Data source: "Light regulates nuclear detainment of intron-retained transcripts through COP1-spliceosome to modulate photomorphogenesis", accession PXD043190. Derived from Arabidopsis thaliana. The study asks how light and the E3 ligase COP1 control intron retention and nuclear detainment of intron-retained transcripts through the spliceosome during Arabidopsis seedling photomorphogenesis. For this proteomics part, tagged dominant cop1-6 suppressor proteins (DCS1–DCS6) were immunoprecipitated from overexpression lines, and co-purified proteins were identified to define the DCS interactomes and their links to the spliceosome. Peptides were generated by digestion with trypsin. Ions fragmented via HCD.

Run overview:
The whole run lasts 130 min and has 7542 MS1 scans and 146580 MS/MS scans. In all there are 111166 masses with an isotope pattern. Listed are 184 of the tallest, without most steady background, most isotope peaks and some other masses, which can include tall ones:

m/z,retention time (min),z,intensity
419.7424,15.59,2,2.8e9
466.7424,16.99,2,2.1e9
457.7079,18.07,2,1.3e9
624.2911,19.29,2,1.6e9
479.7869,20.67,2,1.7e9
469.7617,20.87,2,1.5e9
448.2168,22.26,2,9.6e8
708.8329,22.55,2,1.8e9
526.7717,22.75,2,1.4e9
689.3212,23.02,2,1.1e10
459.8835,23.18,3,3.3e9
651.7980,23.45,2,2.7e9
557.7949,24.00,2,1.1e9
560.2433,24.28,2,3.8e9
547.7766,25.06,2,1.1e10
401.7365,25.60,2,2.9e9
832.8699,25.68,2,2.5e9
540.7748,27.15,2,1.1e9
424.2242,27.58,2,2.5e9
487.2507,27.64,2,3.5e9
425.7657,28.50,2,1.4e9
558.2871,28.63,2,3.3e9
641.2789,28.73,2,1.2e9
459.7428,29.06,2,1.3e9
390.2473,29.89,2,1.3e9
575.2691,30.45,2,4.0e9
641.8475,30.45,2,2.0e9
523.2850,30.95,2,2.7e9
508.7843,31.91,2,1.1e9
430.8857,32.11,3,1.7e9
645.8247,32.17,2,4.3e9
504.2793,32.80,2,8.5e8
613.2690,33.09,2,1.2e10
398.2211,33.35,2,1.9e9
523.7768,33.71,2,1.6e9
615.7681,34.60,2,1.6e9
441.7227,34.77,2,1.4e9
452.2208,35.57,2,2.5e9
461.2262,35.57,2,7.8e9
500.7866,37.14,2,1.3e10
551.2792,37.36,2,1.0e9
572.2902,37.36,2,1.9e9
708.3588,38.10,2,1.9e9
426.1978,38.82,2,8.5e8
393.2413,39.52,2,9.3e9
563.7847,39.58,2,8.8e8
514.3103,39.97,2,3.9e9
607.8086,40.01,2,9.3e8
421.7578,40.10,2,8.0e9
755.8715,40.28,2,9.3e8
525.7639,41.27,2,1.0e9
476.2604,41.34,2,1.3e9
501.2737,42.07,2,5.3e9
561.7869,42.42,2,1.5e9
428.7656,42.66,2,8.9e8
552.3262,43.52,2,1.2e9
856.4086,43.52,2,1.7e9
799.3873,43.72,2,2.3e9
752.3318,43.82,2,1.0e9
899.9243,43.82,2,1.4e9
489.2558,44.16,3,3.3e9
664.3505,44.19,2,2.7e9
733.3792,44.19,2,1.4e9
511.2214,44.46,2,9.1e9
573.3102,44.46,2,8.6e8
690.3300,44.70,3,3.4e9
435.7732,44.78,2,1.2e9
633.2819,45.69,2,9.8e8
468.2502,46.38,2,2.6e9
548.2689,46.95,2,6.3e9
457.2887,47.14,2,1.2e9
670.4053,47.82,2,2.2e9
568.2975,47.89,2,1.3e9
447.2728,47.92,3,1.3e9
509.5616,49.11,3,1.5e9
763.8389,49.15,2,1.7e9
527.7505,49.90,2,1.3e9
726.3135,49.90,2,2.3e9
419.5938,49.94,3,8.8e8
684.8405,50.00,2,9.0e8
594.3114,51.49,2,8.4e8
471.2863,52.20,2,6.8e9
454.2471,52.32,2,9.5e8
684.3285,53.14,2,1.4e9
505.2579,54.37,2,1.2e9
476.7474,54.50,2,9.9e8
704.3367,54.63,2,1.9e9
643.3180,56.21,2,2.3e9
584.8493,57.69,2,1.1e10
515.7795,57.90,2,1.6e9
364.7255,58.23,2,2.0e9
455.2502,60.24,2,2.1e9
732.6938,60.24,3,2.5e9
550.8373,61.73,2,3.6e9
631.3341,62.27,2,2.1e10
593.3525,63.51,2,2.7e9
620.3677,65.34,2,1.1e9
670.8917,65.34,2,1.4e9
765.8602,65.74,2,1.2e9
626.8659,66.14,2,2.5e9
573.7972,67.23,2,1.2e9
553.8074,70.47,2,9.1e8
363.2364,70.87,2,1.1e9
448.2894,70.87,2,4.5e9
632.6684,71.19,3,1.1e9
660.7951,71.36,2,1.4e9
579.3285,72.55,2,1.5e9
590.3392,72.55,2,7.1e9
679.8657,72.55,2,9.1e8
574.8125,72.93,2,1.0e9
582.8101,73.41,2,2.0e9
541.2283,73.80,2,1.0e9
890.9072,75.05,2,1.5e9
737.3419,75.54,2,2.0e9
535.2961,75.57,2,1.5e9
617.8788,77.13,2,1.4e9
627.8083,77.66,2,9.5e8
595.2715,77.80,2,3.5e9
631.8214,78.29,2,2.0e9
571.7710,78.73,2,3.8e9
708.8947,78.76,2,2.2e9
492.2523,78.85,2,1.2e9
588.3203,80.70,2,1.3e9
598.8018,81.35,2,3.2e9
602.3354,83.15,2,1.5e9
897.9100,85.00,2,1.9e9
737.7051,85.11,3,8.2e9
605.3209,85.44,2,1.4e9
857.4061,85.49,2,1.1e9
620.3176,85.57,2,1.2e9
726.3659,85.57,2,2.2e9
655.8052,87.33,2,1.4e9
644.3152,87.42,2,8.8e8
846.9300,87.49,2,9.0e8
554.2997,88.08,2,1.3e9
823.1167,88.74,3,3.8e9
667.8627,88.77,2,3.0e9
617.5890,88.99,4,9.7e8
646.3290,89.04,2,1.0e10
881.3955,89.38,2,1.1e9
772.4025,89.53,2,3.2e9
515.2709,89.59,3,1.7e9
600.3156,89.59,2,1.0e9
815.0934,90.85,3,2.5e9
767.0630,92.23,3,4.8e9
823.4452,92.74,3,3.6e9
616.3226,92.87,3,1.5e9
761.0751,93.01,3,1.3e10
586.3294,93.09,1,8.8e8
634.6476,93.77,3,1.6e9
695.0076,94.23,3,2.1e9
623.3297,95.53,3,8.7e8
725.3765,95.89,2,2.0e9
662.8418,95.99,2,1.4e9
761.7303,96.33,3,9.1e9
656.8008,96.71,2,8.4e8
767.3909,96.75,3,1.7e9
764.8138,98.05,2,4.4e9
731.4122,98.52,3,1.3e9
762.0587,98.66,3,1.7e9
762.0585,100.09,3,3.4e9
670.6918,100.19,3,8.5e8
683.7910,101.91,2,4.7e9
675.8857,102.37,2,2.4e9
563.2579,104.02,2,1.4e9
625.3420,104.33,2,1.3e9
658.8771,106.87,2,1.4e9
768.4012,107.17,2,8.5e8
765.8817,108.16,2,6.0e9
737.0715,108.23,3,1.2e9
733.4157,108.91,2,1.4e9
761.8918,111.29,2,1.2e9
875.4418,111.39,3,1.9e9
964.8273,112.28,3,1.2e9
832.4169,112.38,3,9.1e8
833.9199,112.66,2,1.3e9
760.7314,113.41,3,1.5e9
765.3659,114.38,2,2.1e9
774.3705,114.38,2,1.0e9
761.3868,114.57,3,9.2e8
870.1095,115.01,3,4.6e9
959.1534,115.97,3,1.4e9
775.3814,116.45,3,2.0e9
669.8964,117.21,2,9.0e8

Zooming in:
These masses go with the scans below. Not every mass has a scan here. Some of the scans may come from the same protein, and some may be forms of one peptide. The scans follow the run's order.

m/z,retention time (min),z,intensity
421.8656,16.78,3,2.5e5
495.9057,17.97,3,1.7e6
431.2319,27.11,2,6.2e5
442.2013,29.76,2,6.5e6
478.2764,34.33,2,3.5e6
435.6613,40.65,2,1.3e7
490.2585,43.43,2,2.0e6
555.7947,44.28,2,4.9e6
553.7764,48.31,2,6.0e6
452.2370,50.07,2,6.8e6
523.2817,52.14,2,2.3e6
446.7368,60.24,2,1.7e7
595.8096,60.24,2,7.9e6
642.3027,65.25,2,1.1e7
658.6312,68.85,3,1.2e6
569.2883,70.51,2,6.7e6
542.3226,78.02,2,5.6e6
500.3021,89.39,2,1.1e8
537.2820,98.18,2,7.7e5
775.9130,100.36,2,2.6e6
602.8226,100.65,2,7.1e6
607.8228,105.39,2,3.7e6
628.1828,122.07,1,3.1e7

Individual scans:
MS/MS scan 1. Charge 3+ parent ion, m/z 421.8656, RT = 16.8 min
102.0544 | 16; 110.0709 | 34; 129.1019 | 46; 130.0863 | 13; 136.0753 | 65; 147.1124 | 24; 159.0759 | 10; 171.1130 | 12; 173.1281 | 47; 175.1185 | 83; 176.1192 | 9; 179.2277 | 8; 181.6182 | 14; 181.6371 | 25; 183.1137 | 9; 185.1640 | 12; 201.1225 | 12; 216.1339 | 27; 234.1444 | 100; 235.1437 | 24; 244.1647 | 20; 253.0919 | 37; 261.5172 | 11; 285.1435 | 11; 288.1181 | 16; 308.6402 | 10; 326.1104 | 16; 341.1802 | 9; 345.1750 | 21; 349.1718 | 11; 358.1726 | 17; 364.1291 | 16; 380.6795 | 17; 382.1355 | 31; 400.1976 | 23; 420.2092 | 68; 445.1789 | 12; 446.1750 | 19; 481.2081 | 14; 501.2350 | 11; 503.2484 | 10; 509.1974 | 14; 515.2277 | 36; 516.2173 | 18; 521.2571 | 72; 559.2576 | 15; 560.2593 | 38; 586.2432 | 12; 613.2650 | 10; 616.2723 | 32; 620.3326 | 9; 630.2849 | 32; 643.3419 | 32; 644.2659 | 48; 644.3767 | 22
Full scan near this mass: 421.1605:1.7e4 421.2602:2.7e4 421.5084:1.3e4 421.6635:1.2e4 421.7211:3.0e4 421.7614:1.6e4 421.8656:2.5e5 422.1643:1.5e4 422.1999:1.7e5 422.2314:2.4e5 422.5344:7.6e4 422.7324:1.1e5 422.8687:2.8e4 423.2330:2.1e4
Fragment assignments: y1 (147.1124), y2 (234.1444), y4 (420.2092), y5 (521.2571), y6 (620.3326), y9^2 (501.2350), b3 (400.1976), b4 (515.2277), b5 (644.2659), y1-H2O (129.1019), y1-NH3 (130.0863), y2-H2O (216.1339), y3-H2O (345.1750), y5-H2O (503.2484), a2 (235.1437), a5 (616.2723), internal-TG (159.0759), internal-VT-CO (173.1281), internal-VT-H2O (183.1137), internal-VT (201.1225), internal-HD (253.0919), internal-TGE (288.1181), internal-HDE (382.1355), internal-VHDE (481.2081), E immonium (102.0544), H immonium (110.0709), Y immonium (136.0753)
Best match: YVHDEVTGESK
Confidence: very strong, 99%

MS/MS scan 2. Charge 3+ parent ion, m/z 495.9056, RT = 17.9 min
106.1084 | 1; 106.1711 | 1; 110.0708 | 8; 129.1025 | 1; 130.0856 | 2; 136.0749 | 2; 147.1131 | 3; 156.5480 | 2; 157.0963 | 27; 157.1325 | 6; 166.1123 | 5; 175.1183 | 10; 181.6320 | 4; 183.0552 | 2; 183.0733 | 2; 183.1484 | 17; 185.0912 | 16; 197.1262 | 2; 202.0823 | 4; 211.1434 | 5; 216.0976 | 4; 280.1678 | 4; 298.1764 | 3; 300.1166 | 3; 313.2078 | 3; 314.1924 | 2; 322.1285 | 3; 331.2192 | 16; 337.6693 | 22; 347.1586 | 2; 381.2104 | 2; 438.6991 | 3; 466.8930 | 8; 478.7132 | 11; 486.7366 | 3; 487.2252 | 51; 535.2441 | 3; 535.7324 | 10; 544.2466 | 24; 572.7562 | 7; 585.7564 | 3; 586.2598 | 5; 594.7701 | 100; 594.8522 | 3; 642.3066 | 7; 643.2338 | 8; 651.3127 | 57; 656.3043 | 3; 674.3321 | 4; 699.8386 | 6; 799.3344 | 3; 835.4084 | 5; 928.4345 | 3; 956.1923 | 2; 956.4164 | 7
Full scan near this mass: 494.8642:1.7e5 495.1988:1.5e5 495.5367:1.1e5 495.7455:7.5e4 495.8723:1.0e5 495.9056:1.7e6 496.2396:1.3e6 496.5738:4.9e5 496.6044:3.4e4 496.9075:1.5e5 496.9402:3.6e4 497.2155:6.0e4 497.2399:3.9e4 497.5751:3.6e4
Fragment assignments: y1 (175.1183), y2 (331.2192), y2^2 (166.1123), y5 (674.3321), y5^2 (337.6693), y7^2 (438.6991), y8^2 (487.2252), y9^2 (544.2466), y10^2 (594.7701), y11^2 (651.3127), y12^2 (699.8386), y12^3 (466.8930), b2 (185.0912), b3 (298.1764), b12^2 (656.3043), y2-H2O (313.2078), y2-NH3 (314.1924), y8-NH3 (956.4164), y8-NH3^2 (478.7132), y9-H2O^2 (535.2441), y9-NH3^2 (535.7324), y10-NH3^2 (586.2598), y11-H2O^2 (642.3066), b3-H2O (280.1678), b4-H2O (381.2104), a2 (157.0963), internal-PI-CO (183.1484), internal-PI (211.1434), internal-TN (216.0976), internal-PSD (300.1166), internal-PSDNND (643.2338)
Best match: SPITNPSDNNDRR
Confidence: very strong, 99%

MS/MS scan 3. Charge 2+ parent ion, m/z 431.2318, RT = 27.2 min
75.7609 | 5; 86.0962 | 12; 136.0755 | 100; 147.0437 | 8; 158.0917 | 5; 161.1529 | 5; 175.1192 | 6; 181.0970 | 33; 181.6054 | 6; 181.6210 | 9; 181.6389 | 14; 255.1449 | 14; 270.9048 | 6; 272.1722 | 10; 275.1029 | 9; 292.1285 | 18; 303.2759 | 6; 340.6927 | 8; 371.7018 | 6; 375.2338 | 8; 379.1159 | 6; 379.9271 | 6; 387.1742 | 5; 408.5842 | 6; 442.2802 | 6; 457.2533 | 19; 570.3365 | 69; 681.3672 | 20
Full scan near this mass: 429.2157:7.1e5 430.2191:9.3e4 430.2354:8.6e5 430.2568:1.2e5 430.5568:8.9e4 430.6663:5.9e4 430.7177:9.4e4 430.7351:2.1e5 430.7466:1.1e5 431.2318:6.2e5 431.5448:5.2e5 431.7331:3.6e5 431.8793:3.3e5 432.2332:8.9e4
Fragment assignments: y1 (175.1192), y2 (272.1722), y4 (457.2533), y5 (570.3365), b2 (292.1285), y1-NH3 (158.0917), y2-NH3 (255.1449), y6-NH3 (681.3672), b2-NH3 (275.1029), L/I immonium (86.0962), Y immonium (136.0755)
Best match: YQLANPR
Confidence: strong, 95%

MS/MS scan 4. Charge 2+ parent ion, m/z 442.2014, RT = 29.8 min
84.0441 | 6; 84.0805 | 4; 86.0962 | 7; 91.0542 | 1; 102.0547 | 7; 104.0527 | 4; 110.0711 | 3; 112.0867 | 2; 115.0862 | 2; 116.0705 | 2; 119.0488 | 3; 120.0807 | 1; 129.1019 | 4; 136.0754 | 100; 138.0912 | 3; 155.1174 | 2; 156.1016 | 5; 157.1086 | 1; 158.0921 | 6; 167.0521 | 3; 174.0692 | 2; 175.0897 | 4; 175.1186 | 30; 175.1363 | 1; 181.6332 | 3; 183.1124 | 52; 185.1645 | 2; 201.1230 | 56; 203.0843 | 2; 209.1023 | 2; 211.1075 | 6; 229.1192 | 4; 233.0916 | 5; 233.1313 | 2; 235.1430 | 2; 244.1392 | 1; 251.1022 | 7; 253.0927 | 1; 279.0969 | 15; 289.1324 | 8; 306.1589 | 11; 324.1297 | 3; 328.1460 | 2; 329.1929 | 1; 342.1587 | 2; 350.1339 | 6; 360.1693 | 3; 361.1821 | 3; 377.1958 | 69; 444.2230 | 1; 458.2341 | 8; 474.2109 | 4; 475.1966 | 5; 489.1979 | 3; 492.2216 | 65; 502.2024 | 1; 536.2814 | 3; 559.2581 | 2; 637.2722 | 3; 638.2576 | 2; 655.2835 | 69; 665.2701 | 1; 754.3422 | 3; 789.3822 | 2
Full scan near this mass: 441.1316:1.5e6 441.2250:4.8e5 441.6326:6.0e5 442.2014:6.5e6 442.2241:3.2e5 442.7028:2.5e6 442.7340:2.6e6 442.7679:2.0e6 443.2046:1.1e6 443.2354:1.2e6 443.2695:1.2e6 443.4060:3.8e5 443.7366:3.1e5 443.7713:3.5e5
Fragment assignments: y1 (175.1186), y2 (306.1589), y3 (377.1958), y4 (492.2216), y5 (655.2835), y5^2 (328.1460), b2 (229.1192), y1-H2O (157.1086), y1-NH3 (158.0921), y2-NH3 (289.1324), y3-NH3 (360.1693), y4-H2O (474.2109), y4-NH3 (475.1966), y5-H2O (637.2722), y5-NH3 (638.2576), b2-H2O (211.1075), b4-H2O (489.1979), a1 (102.0547), a2 (201.1230), internal-AM-CO (175.0897), internal-AM (203.0843), internal-YD-CO (251.1022), internal-YD (279.0969), internal-YDA (350.1339), E-H2O immonium (84.0441), M immonium (104.0527), R-NH3 immonium (112.0867), Y immonium (136.0754)
Best match: EVYDAMR
Confidence: very strong, 99%

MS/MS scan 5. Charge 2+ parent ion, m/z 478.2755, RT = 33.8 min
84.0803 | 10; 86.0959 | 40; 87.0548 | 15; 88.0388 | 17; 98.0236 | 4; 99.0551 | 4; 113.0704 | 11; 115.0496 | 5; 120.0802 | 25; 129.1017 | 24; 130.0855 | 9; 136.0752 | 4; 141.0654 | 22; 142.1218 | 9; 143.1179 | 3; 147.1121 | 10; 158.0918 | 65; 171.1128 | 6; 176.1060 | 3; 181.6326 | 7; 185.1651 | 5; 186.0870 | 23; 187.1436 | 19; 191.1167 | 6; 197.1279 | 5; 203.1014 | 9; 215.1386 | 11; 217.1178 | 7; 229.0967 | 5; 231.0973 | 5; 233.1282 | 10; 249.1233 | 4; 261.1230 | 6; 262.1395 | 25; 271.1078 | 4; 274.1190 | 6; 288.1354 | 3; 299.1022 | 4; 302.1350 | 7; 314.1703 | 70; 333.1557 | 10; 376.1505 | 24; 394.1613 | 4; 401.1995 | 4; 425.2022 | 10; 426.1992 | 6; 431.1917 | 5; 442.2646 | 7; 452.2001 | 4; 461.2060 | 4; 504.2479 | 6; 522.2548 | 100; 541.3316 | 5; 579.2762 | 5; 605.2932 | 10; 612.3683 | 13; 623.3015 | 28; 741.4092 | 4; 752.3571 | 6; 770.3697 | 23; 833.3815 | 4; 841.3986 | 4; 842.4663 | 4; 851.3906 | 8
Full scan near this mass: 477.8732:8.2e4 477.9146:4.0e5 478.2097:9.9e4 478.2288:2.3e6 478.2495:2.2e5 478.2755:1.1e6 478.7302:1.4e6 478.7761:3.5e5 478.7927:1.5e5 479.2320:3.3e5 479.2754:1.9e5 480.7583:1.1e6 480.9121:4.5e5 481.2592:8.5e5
Fragment assignments: y2 (217.1178), y3 (314.1703), y4 (442.2646), y5 (541.3316), y6 (612.3683), y7 (741.4092), y8 (842.4663), b2 (215.1386), b2-H2O (197.1279), a2 (187.1436), internal-TEA (302.1350), internal-TEAV (401.1995), K-NH3 immonium (84.0803), L/I immonium (86.0959)
Best match: ITEAVKPPT
Confidence: very strong, 99%

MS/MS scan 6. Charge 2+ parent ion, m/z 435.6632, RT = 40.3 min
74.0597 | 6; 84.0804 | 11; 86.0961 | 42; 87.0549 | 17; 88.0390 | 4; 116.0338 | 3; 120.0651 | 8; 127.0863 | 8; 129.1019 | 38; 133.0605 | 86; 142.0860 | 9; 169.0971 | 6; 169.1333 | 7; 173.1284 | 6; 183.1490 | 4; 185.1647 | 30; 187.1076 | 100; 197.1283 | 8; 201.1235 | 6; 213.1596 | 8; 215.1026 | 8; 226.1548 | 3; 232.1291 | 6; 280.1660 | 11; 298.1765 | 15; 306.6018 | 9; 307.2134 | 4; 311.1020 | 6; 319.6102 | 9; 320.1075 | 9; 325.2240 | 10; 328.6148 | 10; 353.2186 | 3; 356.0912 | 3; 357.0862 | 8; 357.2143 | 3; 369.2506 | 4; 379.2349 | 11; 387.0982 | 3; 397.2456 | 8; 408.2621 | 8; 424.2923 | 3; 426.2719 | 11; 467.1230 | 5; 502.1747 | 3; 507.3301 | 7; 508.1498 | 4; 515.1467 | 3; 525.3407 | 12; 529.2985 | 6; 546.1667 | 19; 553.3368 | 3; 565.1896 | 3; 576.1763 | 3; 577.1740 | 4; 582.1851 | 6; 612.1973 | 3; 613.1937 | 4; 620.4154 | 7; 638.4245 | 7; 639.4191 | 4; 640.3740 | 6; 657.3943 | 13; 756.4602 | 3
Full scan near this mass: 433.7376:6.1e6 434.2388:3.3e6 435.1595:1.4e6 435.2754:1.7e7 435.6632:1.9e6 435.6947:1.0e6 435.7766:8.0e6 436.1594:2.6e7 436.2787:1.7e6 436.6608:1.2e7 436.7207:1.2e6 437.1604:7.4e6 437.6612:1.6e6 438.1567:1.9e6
Fragment assignments: no assignments
Best match: no confident match

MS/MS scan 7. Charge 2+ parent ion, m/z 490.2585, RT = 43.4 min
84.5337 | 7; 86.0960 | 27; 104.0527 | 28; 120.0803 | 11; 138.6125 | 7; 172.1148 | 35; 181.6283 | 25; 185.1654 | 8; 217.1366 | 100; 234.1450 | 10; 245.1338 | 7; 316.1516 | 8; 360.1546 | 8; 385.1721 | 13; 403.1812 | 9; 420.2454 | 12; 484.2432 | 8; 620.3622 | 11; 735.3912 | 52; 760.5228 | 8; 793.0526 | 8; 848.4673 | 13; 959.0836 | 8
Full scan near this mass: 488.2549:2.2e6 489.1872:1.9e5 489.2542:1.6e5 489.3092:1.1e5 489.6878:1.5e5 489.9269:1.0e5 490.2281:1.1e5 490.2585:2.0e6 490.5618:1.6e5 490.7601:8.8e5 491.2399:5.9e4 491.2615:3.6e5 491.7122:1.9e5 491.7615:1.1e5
Fragment assignments: y2 (234.1450), y4 (420.2454), y6 (620.3622), y7 (735.3912), y8 (848.4673), b2 (245.1338), b3 (360.1546), a2 (217.1366), internal-IDS (316.1516), internal-DSIS (403.1812), L/I immonium (86.0960), M immonium (104.0527)
Best match: MIDSISVSK
Confidence: very strong, 99%

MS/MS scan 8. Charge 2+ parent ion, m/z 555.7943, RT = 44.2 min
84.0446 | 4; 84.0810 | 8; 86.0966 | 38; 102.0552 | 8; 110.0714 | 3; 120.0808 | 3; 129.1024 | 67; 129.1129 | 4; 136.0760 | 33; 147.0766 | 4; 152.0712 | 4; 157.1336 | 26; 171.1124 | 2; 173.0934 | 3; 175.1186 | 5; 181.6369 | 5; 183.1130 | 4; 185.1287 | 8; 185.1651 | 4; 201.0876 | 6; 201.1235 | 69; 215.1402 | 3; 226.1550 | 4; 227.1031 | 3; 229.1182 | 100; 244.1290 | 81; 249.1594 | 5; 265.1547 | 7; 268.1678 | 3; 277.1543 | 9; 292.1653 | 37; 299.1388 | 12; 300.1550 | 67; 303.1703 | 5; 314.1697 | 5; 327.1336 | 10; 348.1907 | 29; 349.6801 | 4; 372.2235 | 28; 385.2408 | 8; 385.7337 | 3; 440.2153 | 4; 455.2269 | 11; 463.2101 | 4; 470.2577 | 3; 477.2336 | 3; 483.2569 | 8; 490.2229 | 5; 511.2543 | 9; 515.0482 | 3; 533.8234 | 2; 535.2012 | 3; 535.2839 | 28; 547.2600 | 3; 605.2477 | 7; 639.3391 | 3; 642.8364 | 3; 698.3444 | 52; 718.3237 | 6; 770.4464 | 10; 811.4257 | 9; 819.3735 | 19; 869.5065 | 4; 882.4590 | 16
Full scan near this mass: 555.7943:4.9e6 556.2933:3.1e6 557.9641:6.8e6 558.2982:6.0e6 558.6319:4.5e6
Fragment assignments: y1 (147.0766), y2 (244.1290), y3 (372.2235), y4 (535.2839), y5 (698.3444), y5^2 (349.6801), y6 (811.4257), y7 (882.4590), b2 (229.1182), b3 (300.1550), y2-NH3 (227.1031), a2 (201.1235), internal-AI-CO (157.1336), internal-EA-CO (173.0934), internal-AI (185.1287), internal-EA (201.0876), internal-KP (226.1550), internal-IY-CO (249.1594), internal-IY (277.1543), internal-YK (292.1653), internal-YY-CO (299.1388), internal-EAI (314.1697), internal-YY (327.1336), internal-AIY (348.1907), internal-IYY (440.2153), internal-YYK (455.2269), internal-EAIY (477.2336), internal-AIYY (511.2543), E-H2O immonium (84.0446), K-NH3 immonium (84.0810), L/I immonium (86.0966), E immonium (102.0552), Y immonium (136.0760)
Best match: VEAIYYKPQ
Confidence: very strong, 99%

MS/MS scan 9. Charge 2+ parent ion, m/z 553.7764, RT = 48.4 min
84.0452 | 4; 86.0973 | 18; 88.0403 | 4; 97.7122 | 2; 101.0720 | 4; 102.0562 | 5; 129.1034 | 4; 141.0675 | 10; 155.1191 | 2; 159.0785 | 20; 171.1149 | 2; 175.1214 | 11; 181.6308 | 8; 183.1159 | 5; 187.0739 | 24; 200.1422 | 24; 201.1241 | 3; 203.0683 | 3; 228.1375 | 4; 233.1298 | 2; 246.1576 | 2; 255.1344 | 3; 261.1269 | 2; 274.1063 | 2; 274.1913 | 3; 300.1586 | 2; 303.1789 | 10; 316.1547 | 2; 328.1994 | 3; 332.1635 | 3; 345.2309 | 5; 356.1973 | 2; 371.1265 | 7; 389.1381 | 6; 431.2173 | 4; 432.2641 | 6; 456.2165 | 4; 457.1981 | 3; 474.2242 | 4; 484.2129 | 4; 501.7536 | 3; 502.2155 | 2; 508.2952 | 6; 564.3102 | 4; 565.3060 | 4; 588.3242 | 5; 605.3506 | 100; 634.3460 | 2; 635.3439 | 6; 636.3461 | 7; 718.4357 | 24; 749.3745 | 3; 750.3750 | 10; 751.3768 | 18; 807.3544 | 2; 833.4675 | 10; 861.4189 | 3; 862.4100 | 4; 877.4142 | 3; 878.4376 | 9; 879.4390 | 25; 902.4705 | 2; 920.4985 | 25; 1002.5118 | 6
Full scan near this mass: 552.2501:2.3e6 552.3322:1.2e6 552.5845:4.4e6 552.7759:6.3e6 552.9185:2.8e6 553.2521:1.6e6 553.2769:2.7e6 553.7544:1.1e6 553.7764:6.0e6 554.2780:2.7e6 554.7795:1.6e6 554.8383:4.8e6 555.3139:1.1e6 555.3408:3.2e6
Fragment assignments: y1 (175.1214), y2 (274.1913), y3 (345.2309), y4 (508.2952), y5 (605.3506), y5^2 (303.1789), y6 (718.4357), y7 (833.4675), y8 (920.4985), b2 (187.0739), b3 (274.1063), b4 (389.1381), y3-NH3 (328.1994), y5-NH3 (588.3242), b4-H2O (371.1265), b5-H2O (484.2129), a2 (159.0785), internal-AV (171.1149), internal-SD (203.0683), internal-PY-CO (233.1298), internal-PY (261.1269), internal-SDL (316.1547), internal-PYA (332.1635), E-H2O immonium (84.0452), L/I immonium (86.0973), D immonium (88.0403), E immonium (102.0562)
Best match: GESDLPYAVR
Confidence: very strong, 99%

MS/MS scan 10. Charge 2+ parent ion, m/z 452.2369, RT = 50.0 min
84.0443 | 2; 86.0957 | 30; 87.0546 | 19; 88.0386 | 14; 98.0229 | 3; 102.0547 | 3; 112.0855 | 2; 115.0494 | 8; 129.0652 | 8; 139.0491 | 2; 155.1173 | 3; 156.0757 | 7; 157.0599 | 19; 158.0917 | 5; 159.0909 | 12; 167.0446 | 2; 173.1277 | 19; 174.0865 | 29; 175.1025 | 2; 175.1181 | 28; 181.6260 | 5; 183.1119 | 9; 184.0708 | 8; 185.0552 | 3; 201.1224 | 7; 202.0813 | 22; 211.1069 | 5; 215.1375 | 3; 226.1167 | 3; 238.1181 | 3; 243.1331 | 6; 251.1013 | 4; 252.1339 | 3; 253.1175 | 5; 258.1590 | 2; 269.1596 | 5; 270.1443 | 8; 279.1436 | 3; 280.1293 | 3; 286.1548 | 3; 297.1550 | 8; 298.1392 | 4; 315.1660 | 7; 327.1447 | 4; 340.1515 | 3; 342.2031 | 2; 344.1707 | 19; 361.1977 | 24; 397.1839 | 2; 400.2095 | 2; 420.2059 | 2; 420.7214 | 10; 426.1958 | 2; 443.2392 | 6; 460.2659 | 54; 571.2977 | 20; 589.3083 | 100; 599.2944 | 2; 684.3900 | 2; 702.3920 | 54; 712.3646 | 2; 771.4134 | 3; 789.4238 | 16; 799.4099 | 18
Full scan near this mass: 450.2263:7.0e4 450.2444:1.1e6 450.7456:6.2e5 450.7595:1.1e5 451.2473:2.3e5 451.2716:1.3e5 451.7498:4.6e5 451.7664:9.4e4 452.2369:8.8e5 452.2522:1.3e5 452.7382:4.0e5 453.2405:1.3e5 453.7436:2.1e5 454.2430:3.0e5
Fragment assignments: y1 (175.1181), y2 (361.1977), y3 (460.2659), y4 (589.3083), y5 (702.3920), y6 (789.4238), b2 (202.0813), b3 (315.1660), y1-NH3 (158.0917), y2-NH3 (344.1707), y4-H2O (571.2977), y4-H2O^2 (286.1548), y6-H2O (771.4134), b2-H2O (184.0708), b2-NH3 (185.0552), b3-H2O (297.1550), b3-NH3 (298.1392), b4-H2O (426.1958), a1 (87.0546), a2 (174.0865), internal-SL-CO (173.1277), internal-SL-H2O (183.1119), internal-SL (201.1224), internal-LE-CO (215.1375), internal-LE (243.1331), internal-LEV (342.2031), E-H2O immonium (84.0443), L/I immonium (86.0957), E immonium (102.0547), R-NH3 immonium (112.0855), W immonium (159.0909)
Best match: NSLEVWR
Confidence: very strong, 99%

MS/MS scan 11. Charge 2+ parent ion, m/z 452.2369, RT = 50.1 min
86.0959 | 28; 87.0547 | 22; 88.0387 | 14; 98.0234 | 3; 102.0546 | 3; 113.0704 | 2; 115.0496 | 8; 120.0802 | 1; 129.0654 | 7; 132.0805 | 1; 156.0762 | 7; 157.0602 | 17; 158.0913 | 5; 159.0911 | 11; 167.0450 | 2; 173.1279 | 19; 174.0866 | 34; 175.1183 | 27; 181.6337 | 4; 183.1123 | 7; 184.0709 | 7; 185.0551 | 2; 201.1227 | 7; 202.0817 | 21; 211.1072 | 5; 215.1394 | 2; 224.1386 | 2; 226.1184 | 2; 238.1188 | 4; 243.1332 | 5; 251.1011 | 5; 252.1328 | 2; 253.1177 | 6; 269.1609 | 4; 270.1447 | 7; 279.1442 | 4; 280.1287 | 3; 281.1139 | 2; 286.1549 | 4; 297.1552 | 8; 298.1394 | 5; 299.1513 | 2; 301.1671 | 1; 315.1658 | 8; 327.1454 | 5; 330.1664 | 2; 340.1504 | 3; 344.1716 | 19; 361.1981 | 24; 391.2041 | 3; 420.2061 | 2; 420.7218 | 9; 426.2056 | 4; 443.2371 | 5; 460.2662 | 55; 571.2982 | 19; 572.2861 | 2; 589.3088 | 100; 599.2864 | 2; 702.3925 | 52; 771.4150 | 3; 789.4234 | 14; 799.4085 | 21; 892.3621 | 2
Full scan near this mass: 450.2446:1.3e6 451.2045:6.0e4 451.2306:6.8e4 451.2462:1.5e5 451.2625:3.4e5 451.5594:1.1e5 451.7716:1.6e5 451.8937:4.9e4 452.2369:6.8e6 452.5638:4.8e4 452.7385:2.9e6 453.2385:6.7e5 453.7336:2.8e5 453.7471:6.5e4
Same precursor as scan 10 and at about the same time. Recurring here: scan 10's b2, b3, y1, y2, y3, y4, y5 and y6.
Fragment assignments: y1 (175.1183), y2 (361.1981), y3 (460.2662), y4 (589.3088), y5 (702.3925), y6 (789.4234), b2 (202.0817), b3 (315.1658), y1-NH3 (158.0913), y2-NH3 (344.1716), y4-H2O (571.2982), y4-NH3 (572.2861), y4-H2O^2 (286.1549), y6-H2O (771.4150), b2-H2O (184.0709), b2-NH3 (185.0551), b3-H2O (297.1552), b3-NH3 (298.1394), a1 (87.0547), a2 (174.0866), internal-SL-CO (173.1279), internal-SL-H2O (183.1123), internal-SL (201.1227), internal-LE-CO (215.1394), internal-LE (243.1332), internal-SLE (330.1664), L/I immonium (86.0959), E immonium (102.0546), W immonium (159.0911)
Best match: NSLEVWR
Confidence: very strong, 99%

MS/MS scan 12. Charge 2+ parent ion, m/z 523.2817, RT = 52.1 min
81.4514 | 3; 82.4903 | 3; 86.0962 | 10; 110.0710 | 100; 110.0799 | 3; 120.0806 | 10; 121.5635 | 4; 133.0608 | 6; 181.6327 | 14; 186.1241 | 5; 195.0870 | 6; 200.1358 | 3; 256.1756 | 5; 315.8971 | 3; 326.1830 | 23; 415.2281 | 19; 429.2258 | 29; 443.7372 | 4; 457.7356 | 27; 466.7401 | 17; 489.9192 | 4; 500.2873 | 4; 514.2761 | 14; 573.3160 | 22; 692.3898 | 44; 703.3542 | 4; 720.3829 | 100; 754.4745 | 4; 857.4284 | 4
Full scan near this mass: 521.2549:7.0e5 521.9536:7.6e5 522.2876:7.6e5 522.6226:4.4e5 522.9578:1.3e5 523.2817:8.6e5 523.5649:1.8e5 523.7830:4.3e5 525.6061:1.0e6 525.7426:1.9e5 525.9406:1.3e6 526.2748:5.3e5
Fragment assignments: y3 (326.1830), b2 (256.1756), b5 (573.3160), b6 (720.3829), b7^2 (429.2258), b8^2 (457.7356), b6-NH3 (703.3542), a6 (692.3898), parent-H2O^2 (514.2761), internal-HG (195.0870), L/I immonium (86.0962), H immonium (110.0710), F immonium (120.0806)
Best match: RVPYGFHGL
Confidence: very strong, 98%

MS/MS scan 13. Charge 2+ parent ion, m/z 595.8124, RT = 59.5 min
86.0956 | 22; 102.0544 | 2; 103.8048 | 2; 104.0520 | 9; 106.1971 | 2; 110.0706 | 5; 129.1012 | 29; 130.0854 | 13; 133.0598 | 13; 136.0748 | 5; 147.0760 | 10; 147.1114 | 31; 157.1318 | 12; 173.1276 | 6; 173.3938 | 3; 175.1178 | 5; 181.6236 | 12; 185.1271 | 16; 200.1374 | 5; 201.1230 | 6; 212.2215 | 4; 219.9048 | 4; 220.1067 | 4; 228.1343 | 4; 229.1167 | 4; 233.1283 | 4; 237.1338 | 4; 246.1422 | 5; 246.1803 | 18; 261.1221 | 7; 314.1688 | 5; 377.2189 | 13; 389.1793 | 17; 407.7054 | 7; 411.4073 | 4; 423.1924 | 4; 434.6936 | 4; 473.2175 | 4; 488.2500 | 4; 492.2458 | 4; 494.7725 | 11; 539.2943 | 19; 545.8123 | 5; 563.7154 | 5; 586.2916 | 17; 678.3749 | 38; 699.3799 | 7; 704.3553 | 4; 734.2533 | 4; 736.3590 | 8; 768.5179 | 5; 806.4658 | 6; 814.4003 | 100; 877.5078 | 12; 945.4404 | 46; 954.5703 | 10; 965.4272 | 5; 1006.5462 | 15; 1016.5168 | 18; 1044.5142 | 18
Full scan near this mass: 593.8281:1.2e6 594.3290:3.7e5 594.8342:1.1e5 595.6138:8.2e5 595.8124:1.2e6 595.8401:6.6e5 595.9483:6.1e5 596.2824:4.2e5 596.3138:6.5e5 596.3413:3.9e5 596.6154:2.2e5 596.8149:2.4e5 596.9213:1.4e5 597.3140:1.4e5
Fragment assignments: y1 (147.1114), y2 (246.1803), y3 (377.2189), y4 (492.2458), b5 (586.2916), b6 (699.3799), b7 (814.4003), b7^2 (407.7054), b8 (945.4404), b9 (1044.5142), y1-H2O (129.1012), y1-NH3 (130.0854), a9 (1016.5168), internal-SI-CO (173.1276), internal-SI (201.1230), internal-LD (229.1167), L/I immonium (86.0956), M immonium (104.0520)
Best match: NRDSILDMVK
Confidence: very strong, 99%

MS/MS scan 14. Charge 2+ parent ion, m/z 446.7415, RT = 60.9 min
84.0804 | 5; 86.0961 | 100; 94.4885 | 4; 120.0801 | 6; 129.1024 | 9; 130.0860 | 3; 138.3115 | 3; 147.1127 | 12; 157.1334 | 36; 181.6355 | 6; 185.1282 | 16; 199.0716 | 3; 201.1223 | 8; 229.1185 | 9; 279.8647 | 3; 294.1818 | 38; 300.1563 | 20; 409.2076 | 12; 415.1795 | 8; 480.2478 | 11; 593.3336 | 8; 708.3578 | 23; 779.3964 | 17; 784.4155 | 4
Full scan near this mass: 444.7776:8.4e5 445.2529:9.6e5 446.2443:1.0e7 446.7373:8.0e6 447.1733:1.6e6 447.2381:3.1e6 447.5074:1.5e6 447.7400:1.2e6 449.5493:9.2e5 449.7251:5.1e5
Fragment assignments: y1 (147.1127), y2 (294.1818), y3 (409.2076), y4 (480.2478), y5 (593.3336), y6 (708.3578), y7 (779.3964), b2 (185.1282), b3 (300.1563), y1-H2O (129.1024), y1-NH3 (130.0860), a2 (157.1334), internal-DL-CO (201.1223), internal-DL (229.1185), K-NH3 immonium (84.0804), L/I immonium (86.0961), F immonium (120.0801)
Best match: LADLADFK
Confidence: very strong, 99%

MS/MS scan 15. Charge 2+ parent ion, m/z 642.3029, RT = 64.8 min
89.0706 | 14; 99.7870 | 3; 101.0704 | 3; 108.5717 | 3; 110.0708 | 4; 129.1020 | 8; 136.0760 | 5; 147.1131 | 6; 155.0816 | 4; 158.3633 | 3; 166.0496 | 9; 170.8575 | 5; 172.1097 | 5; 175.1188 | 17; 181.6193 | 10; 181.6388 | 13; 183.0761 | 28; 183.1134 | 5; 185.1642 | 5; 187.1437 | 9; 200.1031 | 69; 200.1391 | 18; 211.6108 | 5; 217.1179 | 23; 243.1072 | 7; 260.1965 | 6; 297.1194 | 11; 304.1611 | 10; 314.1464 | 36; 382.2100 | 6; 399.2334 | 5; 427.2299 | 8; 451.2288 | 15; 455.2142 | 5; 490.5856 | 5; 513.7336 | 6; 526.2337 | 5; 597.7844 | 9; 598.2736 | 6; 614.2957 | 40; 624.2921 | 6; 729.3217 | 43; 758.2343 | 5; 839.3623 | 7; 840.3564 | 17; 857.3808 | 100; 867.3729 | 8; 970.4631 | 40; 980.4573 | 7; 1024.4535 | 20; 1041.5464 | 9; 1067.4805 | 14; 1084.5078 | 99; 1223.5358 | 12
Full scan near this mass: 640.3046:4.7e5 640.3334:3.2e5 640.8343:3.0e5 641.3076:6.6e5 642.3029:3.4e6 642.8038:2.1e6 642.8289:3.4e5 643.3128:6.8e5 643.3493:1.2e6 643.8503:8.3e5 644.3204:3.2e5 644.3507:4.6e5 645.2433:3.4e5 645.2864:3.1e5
Fragment assignments: y1 (175.1188), y2 (304.1611), y3 (451.2288), y4 (614.2957), y5 (729.3217), y6 (857.3808), y7 (970.4631), y8 (1084.5078), b2 (200.1031), b3 (314.1464), b4 (427.2299), b8 (980.4573), y6-H2O (839.3623), y6-NH3 (840.3564), y8-NH3 (1067.4805), y9-H2O^2 (597.7844), y9-NH3^2 (598.2736), b2-NH3 (183.0761), b3-NH3 (297.1194), a2 (172.1097), a4 (399.2334), internal-QN (243.1072), Q immonium (101.0704), Y immonium (136.0760)
Best match: AQNIQDYFER
Confidence: very strong, 99%

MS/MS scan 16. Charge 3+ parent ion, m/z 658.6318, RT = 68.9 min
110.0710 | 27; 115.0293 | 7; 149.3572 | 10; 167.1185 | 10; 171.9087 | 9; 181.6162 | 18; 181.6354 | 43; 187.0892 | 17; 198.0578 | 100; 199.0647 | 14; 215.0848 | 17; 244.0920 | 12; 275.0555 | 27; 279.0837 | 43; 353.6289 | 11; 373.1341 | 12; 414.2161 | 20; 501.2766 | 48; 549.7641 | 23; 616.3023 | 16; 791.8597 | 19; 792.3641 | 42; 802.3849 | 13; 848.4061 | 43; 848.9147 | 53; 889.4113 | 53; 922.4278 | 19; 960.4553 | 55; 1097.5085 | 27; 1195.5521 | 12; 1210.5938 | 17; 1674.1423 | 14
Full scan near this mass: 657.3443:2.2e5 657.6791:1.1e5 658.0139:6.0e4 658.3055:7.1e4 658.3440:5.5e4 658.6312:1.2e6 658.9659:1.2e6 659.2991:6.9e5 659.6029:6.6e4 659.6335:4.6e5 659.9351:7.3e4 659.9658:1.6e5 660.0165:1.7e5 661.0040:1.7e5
Fragment assignments: y4 (501.2766), y5 (616.3023), y6 (802.3849), y7 (889.4113), y8 (960.4553), y9 (1097.5085), y10 (1210.5938), y13^2 (791.8597), y14^2 (848.4061), b2 (279.0837), b2-CH4SO (215.0848), internal-NE (244.0920), internal-NEE (373.1341), H immonium (110.0710), y14^2 13C (848.9147)
Best match: M(ox)MINEELHASWDQPTR
Confidence: weak, 50%
Also possible: MM(ox)INEELHASWDQPTR (weak, 45%)
The doubt is over which residue is modified.

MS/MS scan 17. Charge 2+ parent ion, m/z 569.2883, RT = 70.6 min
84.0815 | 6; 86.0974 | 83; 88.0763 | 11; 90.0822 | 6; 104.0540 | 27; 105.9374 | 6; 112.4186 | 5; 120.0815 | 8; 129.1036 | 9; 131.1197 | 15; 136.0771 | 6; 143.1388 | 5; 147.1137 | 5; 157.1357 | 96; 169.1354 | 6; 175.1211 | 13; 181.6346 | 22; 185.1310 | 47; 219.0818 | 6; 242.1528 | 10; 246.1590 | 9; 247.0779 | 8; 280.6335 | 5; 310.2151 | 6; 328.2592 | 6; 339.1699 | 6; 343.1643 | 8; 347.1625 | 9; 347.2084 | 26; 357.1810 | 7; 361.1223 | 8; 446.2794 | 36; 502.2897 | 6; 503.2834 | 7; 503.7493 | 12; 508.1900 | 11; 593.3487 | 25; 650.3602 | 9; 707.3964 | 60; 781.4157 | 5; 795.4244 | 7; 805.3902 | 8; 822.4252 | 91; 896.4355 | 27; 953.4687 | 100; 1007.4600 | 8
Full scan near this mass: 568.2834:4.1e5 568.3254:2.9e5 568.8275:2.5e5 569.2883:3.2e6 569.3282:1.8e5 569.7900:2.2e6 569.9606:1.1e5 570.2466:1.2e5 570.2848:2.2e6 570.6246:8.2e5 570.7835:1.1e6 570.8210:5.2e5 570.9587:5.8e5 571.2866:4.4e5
Fragment assignments: y1 (175.1211), y2 (246.1590), y3 (347.2084), y4 (446.2794), y5 (593.3487), y6 (707.3964), y7 (822.4252), y8 (953.4687), b2 (185.1310), y7-NH3 (805.3902), a2 (157.1357), internal-MD-CO (219.0818), internal-MD (247.0779), internal-MDN (361.1223), internal-MDNF (508.1900), L/I immonium (86.0974), M immonium (104.0540), F immonium (120.0815)
Best match: ALMDNFVTAR
Confidence: very strong, 99%

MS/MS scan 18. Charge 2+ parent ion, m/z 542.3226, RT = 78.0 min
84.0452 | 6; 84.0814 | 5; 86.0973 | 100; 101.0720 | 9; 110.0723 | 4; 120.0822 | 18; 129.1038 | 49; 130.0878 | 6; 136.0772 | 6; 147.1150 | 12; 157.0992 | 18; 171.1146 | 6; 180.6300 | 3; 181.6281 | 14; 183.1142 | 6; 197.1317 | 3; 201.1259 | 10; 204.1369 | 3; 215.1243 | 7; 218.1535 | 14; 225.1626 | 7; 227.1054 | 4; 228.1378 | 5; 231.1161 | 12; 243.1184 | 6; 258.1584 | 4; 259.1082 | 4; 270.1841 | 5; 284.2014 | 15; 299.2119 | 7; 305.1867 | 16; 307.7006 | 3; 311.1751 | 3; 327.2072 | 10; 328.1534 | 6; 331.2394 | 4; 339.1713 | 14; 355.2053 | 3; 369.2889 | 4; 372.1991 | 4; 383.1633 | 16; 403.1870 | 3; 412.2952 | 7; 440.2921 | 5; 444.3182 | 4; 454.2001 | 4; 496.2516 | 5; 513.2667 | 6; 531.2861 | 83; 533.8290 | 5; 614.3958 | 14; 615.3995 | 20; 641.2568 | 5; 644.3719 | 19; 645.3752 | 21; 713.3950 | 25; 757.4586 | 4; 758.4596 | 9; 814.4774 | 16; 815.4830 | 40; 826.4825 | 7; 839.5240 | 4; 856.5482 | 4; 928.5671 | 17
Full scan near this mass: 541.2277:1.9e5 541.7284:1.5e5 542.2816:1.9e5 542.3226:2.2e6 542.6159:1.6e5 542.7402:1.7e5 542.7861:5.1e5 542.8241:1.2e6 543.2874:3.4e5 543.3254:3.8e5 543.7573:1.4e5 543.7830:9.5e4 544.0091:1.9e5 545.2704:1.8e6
Fragment assignments: y1 (147.1150), y2 (204.1369), y3 (305.1867), y5 (531.2861), y6 (644.3719), y7 (757.4586), y8 (814.4774), b2 (157.0992), b3 (270.1841), b4 (327.2072), b5 (440.2921), y1-NH3 (130.0878), a2 (129.1038), a4 (299.2119), a5 (412.2952), internal-LG (171.1146), internal-PE (227.1054), internal-LGL (284.2014), internal-PET (328.1534), E-H2O immonium (84.0452), K-NH3 immonium (84.0814), L/I immonium (86.0973)
Best match: GVLGLIPETGK
Confidence: very strong, 99%

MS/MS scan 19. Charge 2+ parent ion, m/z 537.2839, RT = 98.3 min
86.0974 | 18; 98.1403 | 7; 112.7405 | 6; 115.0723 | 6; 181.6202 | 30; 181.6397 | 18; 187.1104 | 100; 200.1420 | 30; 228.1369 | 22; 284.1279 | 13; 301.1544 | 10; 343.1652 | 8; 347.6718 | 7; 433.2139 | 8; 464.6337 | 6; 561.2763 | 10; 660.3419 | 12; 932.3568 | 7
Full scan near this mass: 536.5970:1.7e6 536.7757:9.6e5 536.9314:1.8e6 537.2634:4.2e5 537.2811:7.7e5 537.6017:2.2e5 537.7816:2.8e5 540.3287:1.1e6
Fragment assignments: y2 (187.1104), y3 (301.1544), b2 (228.1369), b3 (343.1652), b5 (561.2763), b6 (660.3419), y3-NH3 (284.1279), a2 (200.1420), internal-DFAV (433.2139), L/I immonium (86.0974)
Best match: NLDFAVINPA
Confidence: very strong, 99%

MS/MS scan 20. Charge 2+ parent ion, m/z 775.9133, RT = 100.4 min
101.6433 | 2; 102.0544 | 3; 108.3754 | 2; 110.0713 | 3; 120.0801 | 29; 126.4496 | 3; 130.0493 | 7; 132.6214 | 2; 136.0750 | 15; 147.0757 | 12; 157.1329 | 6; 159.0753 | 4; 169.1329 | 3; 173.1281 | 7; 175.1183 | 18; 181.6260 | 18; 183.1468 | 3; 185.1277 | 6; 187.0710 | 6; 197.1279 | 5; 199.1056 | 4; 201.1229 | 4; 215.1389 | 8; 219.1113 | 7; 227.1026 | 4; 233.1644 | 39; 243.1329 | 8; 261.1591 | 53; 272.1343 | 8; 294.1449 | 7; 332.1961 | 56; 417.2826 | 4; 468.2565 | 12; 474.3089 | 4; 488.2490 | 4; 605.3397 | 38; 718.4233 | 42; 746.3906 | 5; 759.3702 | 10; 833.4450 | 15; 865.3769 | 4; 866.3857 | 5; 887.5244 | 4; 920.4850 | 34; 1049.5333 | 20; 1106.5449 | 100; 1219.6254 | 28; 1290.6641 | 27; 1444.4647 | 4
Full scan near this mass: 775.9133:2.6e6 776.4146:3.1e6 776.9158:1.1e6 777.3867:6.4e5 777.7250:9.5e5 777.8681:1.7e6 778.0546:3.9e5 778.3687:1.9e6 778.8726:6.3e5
Compared with scan 9, this peptide measures about 444.27 Da heavier. Recurring here: scan 9's y1, y5, y6 and y8.
Fragment assignments: y1 (175.1183), y5 (605.3397), y6 (718.4233), y7 (833.4450), y8 (920.4850), y9 (1049.5333), y10 (1106.5449), y11 (1219.6254), y12 (1290.6641), b2 (261.1591), b3 (332.1961), a2 (233.1644), internal-AL-CO (157.1329), internal-GE-CO (159.0753), internal-AL (185.1277), internal-GE (187.0710), internal-FA (219.1113), E immonium (102.0544), F immonium (120.0801), Y immonium (136.0750)
Best match: LFALGESDLPYAVR
Confidence: very strong, 99%

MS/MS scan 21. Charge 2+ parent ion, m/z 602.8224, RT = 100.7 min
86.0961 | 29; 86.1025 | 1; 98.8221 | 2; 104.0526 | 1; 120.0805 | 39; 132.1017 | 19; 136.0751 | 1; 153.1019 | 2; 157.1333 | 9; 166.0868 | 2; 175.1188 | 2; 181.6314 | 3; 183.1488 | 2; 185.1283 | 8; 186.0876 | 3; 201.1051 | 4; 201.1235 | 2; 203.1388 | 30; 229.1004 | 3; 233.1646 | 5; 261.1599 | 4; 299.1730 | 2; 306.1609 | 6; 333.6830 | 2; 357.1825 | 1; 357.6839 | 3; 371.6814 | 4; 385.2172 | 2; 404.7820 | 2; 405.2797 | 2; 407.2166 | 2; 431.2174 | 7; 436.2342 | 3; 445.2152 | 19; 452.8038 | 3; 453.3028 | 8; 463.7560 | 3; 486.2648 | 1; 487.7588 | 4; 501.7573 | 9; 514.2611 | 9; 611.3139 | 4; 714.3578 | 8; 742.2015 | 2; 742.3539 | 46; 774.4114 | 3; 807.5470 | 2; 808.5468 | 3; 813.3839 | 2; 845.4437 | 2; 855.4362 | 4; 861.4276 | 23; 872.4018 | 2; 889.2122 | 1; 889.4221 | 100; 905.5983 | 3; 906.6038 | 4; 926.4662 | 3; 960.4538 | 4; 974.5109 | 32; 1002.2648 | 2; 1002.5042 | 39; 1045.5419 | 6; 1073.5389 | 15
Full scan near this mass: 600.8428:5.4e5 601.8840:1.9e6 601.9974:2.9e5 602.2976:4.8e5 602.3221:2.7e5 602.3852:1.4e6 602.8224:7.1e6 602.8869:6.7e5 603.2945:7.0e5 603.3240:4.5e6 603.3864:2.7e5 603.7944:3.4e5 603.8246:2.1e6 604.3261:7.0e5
Fragment assignments: y1 (132.1017), y2 (203.1388), b3 (385.2172), b4 (514.2611), b5 (611.3139), b5^2 (306.1609), b6 (742.3539), b6^2 (371.6814), b7 (889.4221), b7^2 (445.2152), b8 (1002.5042), b8^2 (501.7573), b9 (1073.5389), y2-H2O (185.1283), b7-NH3 (872.4018), a4 (486.2648), a6 (714.3578), a7 (861.4276), a8 (974.5109), a9 (1045.5419), internal-PM-CO (201.1051), internal-PM (229.1004), internal-FL-CO (233.1646), internal-FL (261.1599), L/I immonium (86.0961), M immonium (104.0526), F immonium (120.0805)
Best match: LRDEPMFLAL
Confidence: very strong, 99%

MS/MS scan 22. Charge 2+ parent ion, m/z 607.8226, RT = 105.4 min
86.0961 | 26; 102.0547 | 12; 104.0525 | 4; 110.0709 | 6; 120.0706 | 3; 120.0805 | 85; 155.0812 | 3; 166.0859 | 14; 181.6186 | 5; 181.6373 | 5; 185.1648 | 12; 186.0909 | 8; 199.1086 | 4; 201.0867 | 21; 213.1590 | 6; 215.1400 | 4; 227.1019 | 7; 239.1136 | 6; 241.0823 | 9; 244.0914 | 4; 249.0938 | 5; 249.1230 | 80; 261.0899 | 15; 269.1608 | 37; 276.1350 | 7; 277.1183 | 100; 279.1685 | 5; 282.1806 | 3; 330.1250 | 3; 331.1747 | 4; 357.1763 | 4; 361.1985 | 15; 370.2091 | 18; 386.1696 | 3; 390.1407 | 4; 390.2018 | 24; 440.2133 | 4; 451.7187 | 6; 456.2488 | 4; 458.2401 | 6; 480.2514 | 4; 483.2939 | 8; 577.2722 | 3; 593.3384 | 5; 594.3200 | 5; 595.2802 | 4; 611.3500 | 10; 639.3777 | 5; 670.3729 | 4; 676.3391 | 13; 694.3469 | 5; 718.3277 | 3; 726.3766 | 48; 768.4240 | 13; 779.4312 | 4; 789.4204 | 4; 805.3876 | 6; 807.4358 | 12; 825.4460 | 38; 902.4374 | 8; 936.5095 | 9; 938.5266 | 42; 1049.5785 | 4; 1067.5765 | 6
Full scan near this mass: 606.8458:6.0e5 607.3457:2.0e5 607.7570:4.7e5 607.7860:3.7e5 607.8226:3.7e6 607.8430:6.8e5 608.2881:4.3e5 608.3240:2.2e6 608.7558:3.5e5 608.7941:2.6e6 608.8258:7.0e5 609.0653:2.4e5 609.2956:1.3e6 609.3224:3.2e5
Fragment assignments: y2 (269.1608), y3 (370.2091), y4 (483.2939), y5 (611.3500), y6 (726.3766), y7 (825.4460), y8 (938.5266), y9 (1067.5765), b2 (277.1183), b3 (390.2018), y5-H2O (593.3384), y5-NH3 (594.3200), y7-H2O (807.4358), a2 (249.1230), internal-LV-CO (185.1648), internal-LV (213.1590), internal-LT (215.1400), internal-TH (239.1136), internal-DQ (244.0914), internal-DQL (357.1763), internal-LVDQ (456.2488), L/I immonium (86.0961), E immonium (102.0547), H immonium (110.0709), F immonium (120.0805)
Best match: FELVDQLTHL
Confidence: very strong, 99%

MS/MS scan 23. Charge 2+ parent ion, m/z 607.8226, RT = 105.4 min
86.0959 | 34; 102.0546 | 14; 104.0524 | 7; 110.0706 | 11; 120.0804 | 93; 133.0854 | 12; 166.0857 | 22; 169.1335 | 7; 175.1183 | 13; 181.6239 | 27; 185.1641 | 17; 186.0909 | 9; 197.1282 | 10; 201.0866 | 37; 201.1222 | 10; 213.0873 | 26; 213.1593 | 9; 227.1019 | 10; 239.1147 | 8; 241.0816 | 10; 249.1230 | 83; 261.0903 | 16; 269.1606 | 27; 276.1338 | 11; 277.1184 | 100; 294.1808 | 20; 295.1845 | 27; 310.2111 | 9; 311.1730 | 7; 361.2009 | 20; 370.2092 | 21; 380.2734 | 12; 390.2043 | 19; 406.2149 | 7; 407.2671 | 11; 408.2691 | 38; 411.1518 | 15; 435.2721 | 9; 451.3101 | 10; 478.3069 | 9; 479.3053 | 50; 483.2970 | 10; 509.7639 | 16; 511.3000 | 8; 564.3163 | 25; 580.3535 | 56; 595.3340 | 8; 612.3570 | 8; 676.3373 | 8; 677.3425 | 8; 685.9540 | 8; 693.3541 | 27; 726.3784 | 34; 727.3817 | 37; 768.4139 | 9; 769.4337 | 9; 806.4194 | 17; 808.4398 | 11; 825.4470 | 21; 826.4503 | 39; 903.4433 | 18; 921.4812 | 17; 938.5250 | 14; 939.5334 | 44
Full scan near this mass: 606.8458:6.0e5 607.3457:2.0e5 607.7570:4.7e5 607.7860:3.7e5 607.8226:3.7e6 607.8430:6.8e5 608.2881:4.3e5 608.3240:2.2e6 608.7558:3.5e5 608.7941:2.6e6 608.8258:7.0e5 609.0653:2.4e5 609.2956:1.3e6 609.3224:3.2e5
The same precursor as scan 22 and at about the same time. Recurring here: scan 22's b2, b3, y2, y3, y4, y6, y7 and y8.
Fragment assignments: y2 (269.1606), y3 (370.2092), y4 (483.2970), y6 (726.3784), y7 (825.4470), y8 (938.5250), b2 (277.1184), b3 (390.2043), a2 (249.1230), L/I immonium (86.0959), E immonium (102.0546), H immonium (110.0706), F immonium (120.0804)
Best match: FELVDQLTHL
Confidence: very strong, 99%

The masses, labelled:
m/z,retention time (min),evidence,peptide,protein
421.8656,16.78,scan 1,YVHDEVTGESK,CCD4
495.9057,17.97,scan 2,SPITNPSDNNDRR,CCD4
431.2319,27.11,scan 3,YQLANPR,VPS45
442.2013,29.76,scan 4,EVYDAMR,TIF3C1
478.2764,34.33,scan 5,ITEAVKPPT,TIF3C1
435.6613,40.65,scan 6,unknown,-
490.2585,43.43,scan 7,MIDSISVSK,VPS45
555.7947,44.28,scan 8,VEAIYYKPQ,TIF3C1
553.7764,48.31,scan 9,GESDLPYAVR,CCD4
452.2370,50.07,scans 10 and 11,NSLEVWR,TIF3C1
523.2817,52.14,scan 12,RVPYGFHGL,CCD4
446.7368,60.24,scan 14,LADLADFK,RIDA
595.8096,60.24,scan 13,NRDSILDMVK,TIF3C1
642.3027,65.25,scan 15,AQNIQDYFER,TIF3C1
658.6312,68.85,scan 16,M(ox)MINEELHASWDQPTR (site uncertain),TIF3C1
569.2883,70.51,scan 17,ALMDNFVTAR,TIF3C1
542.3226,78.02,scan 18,GVLGLIPETGK,RIDA
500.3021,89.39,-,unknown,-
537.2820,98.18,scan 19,NLDFAVINPA,CCD4
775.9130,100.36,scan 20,LFALGESDLPYAVR,CCD4
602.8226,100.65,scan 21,LRDEPMFLAL,TIF3C1
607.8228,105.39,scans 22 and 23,FELVDQLTHL,TIF3C1
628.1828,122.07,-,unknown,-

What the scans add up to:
- Scans 1, 2, 9, 12, 19 and 20: 6 peptides of Probable carotenoid cleavage dioxygenase 4, chloroplastic (CCD4, O49675). These scans cover residues 42-54, 248-261, 462-471, 545-555 and 577-585 of its 595 residues.
- Scans 3 and 7: 2 peptides of Vacuolar protein sorting-associated protein 45 homolog (VPS45, O49048). These scans cover residues 53-61 and 85-91 of its 569 residues.
- Scans 4, 5, 8, 10, 11, 13, 15, 16, 17, 21, 22 and 23: 10 peptides of Eukaryotic translation initiation factor 3 subunit C (TIF3C1, O49160). These scans cover residues 99-107, 261-270, 385-404, 419-434, 508-517, 688-694, 698-707 and 752-767 of its 900 residues.
- Scans 14 and 18: 2 peptides of Reactive Intermediate Deaminase A, chloroplastic (RIDA, Q94JQ4). These scans cover residues 93-103 and 141-148 of its 187 residues.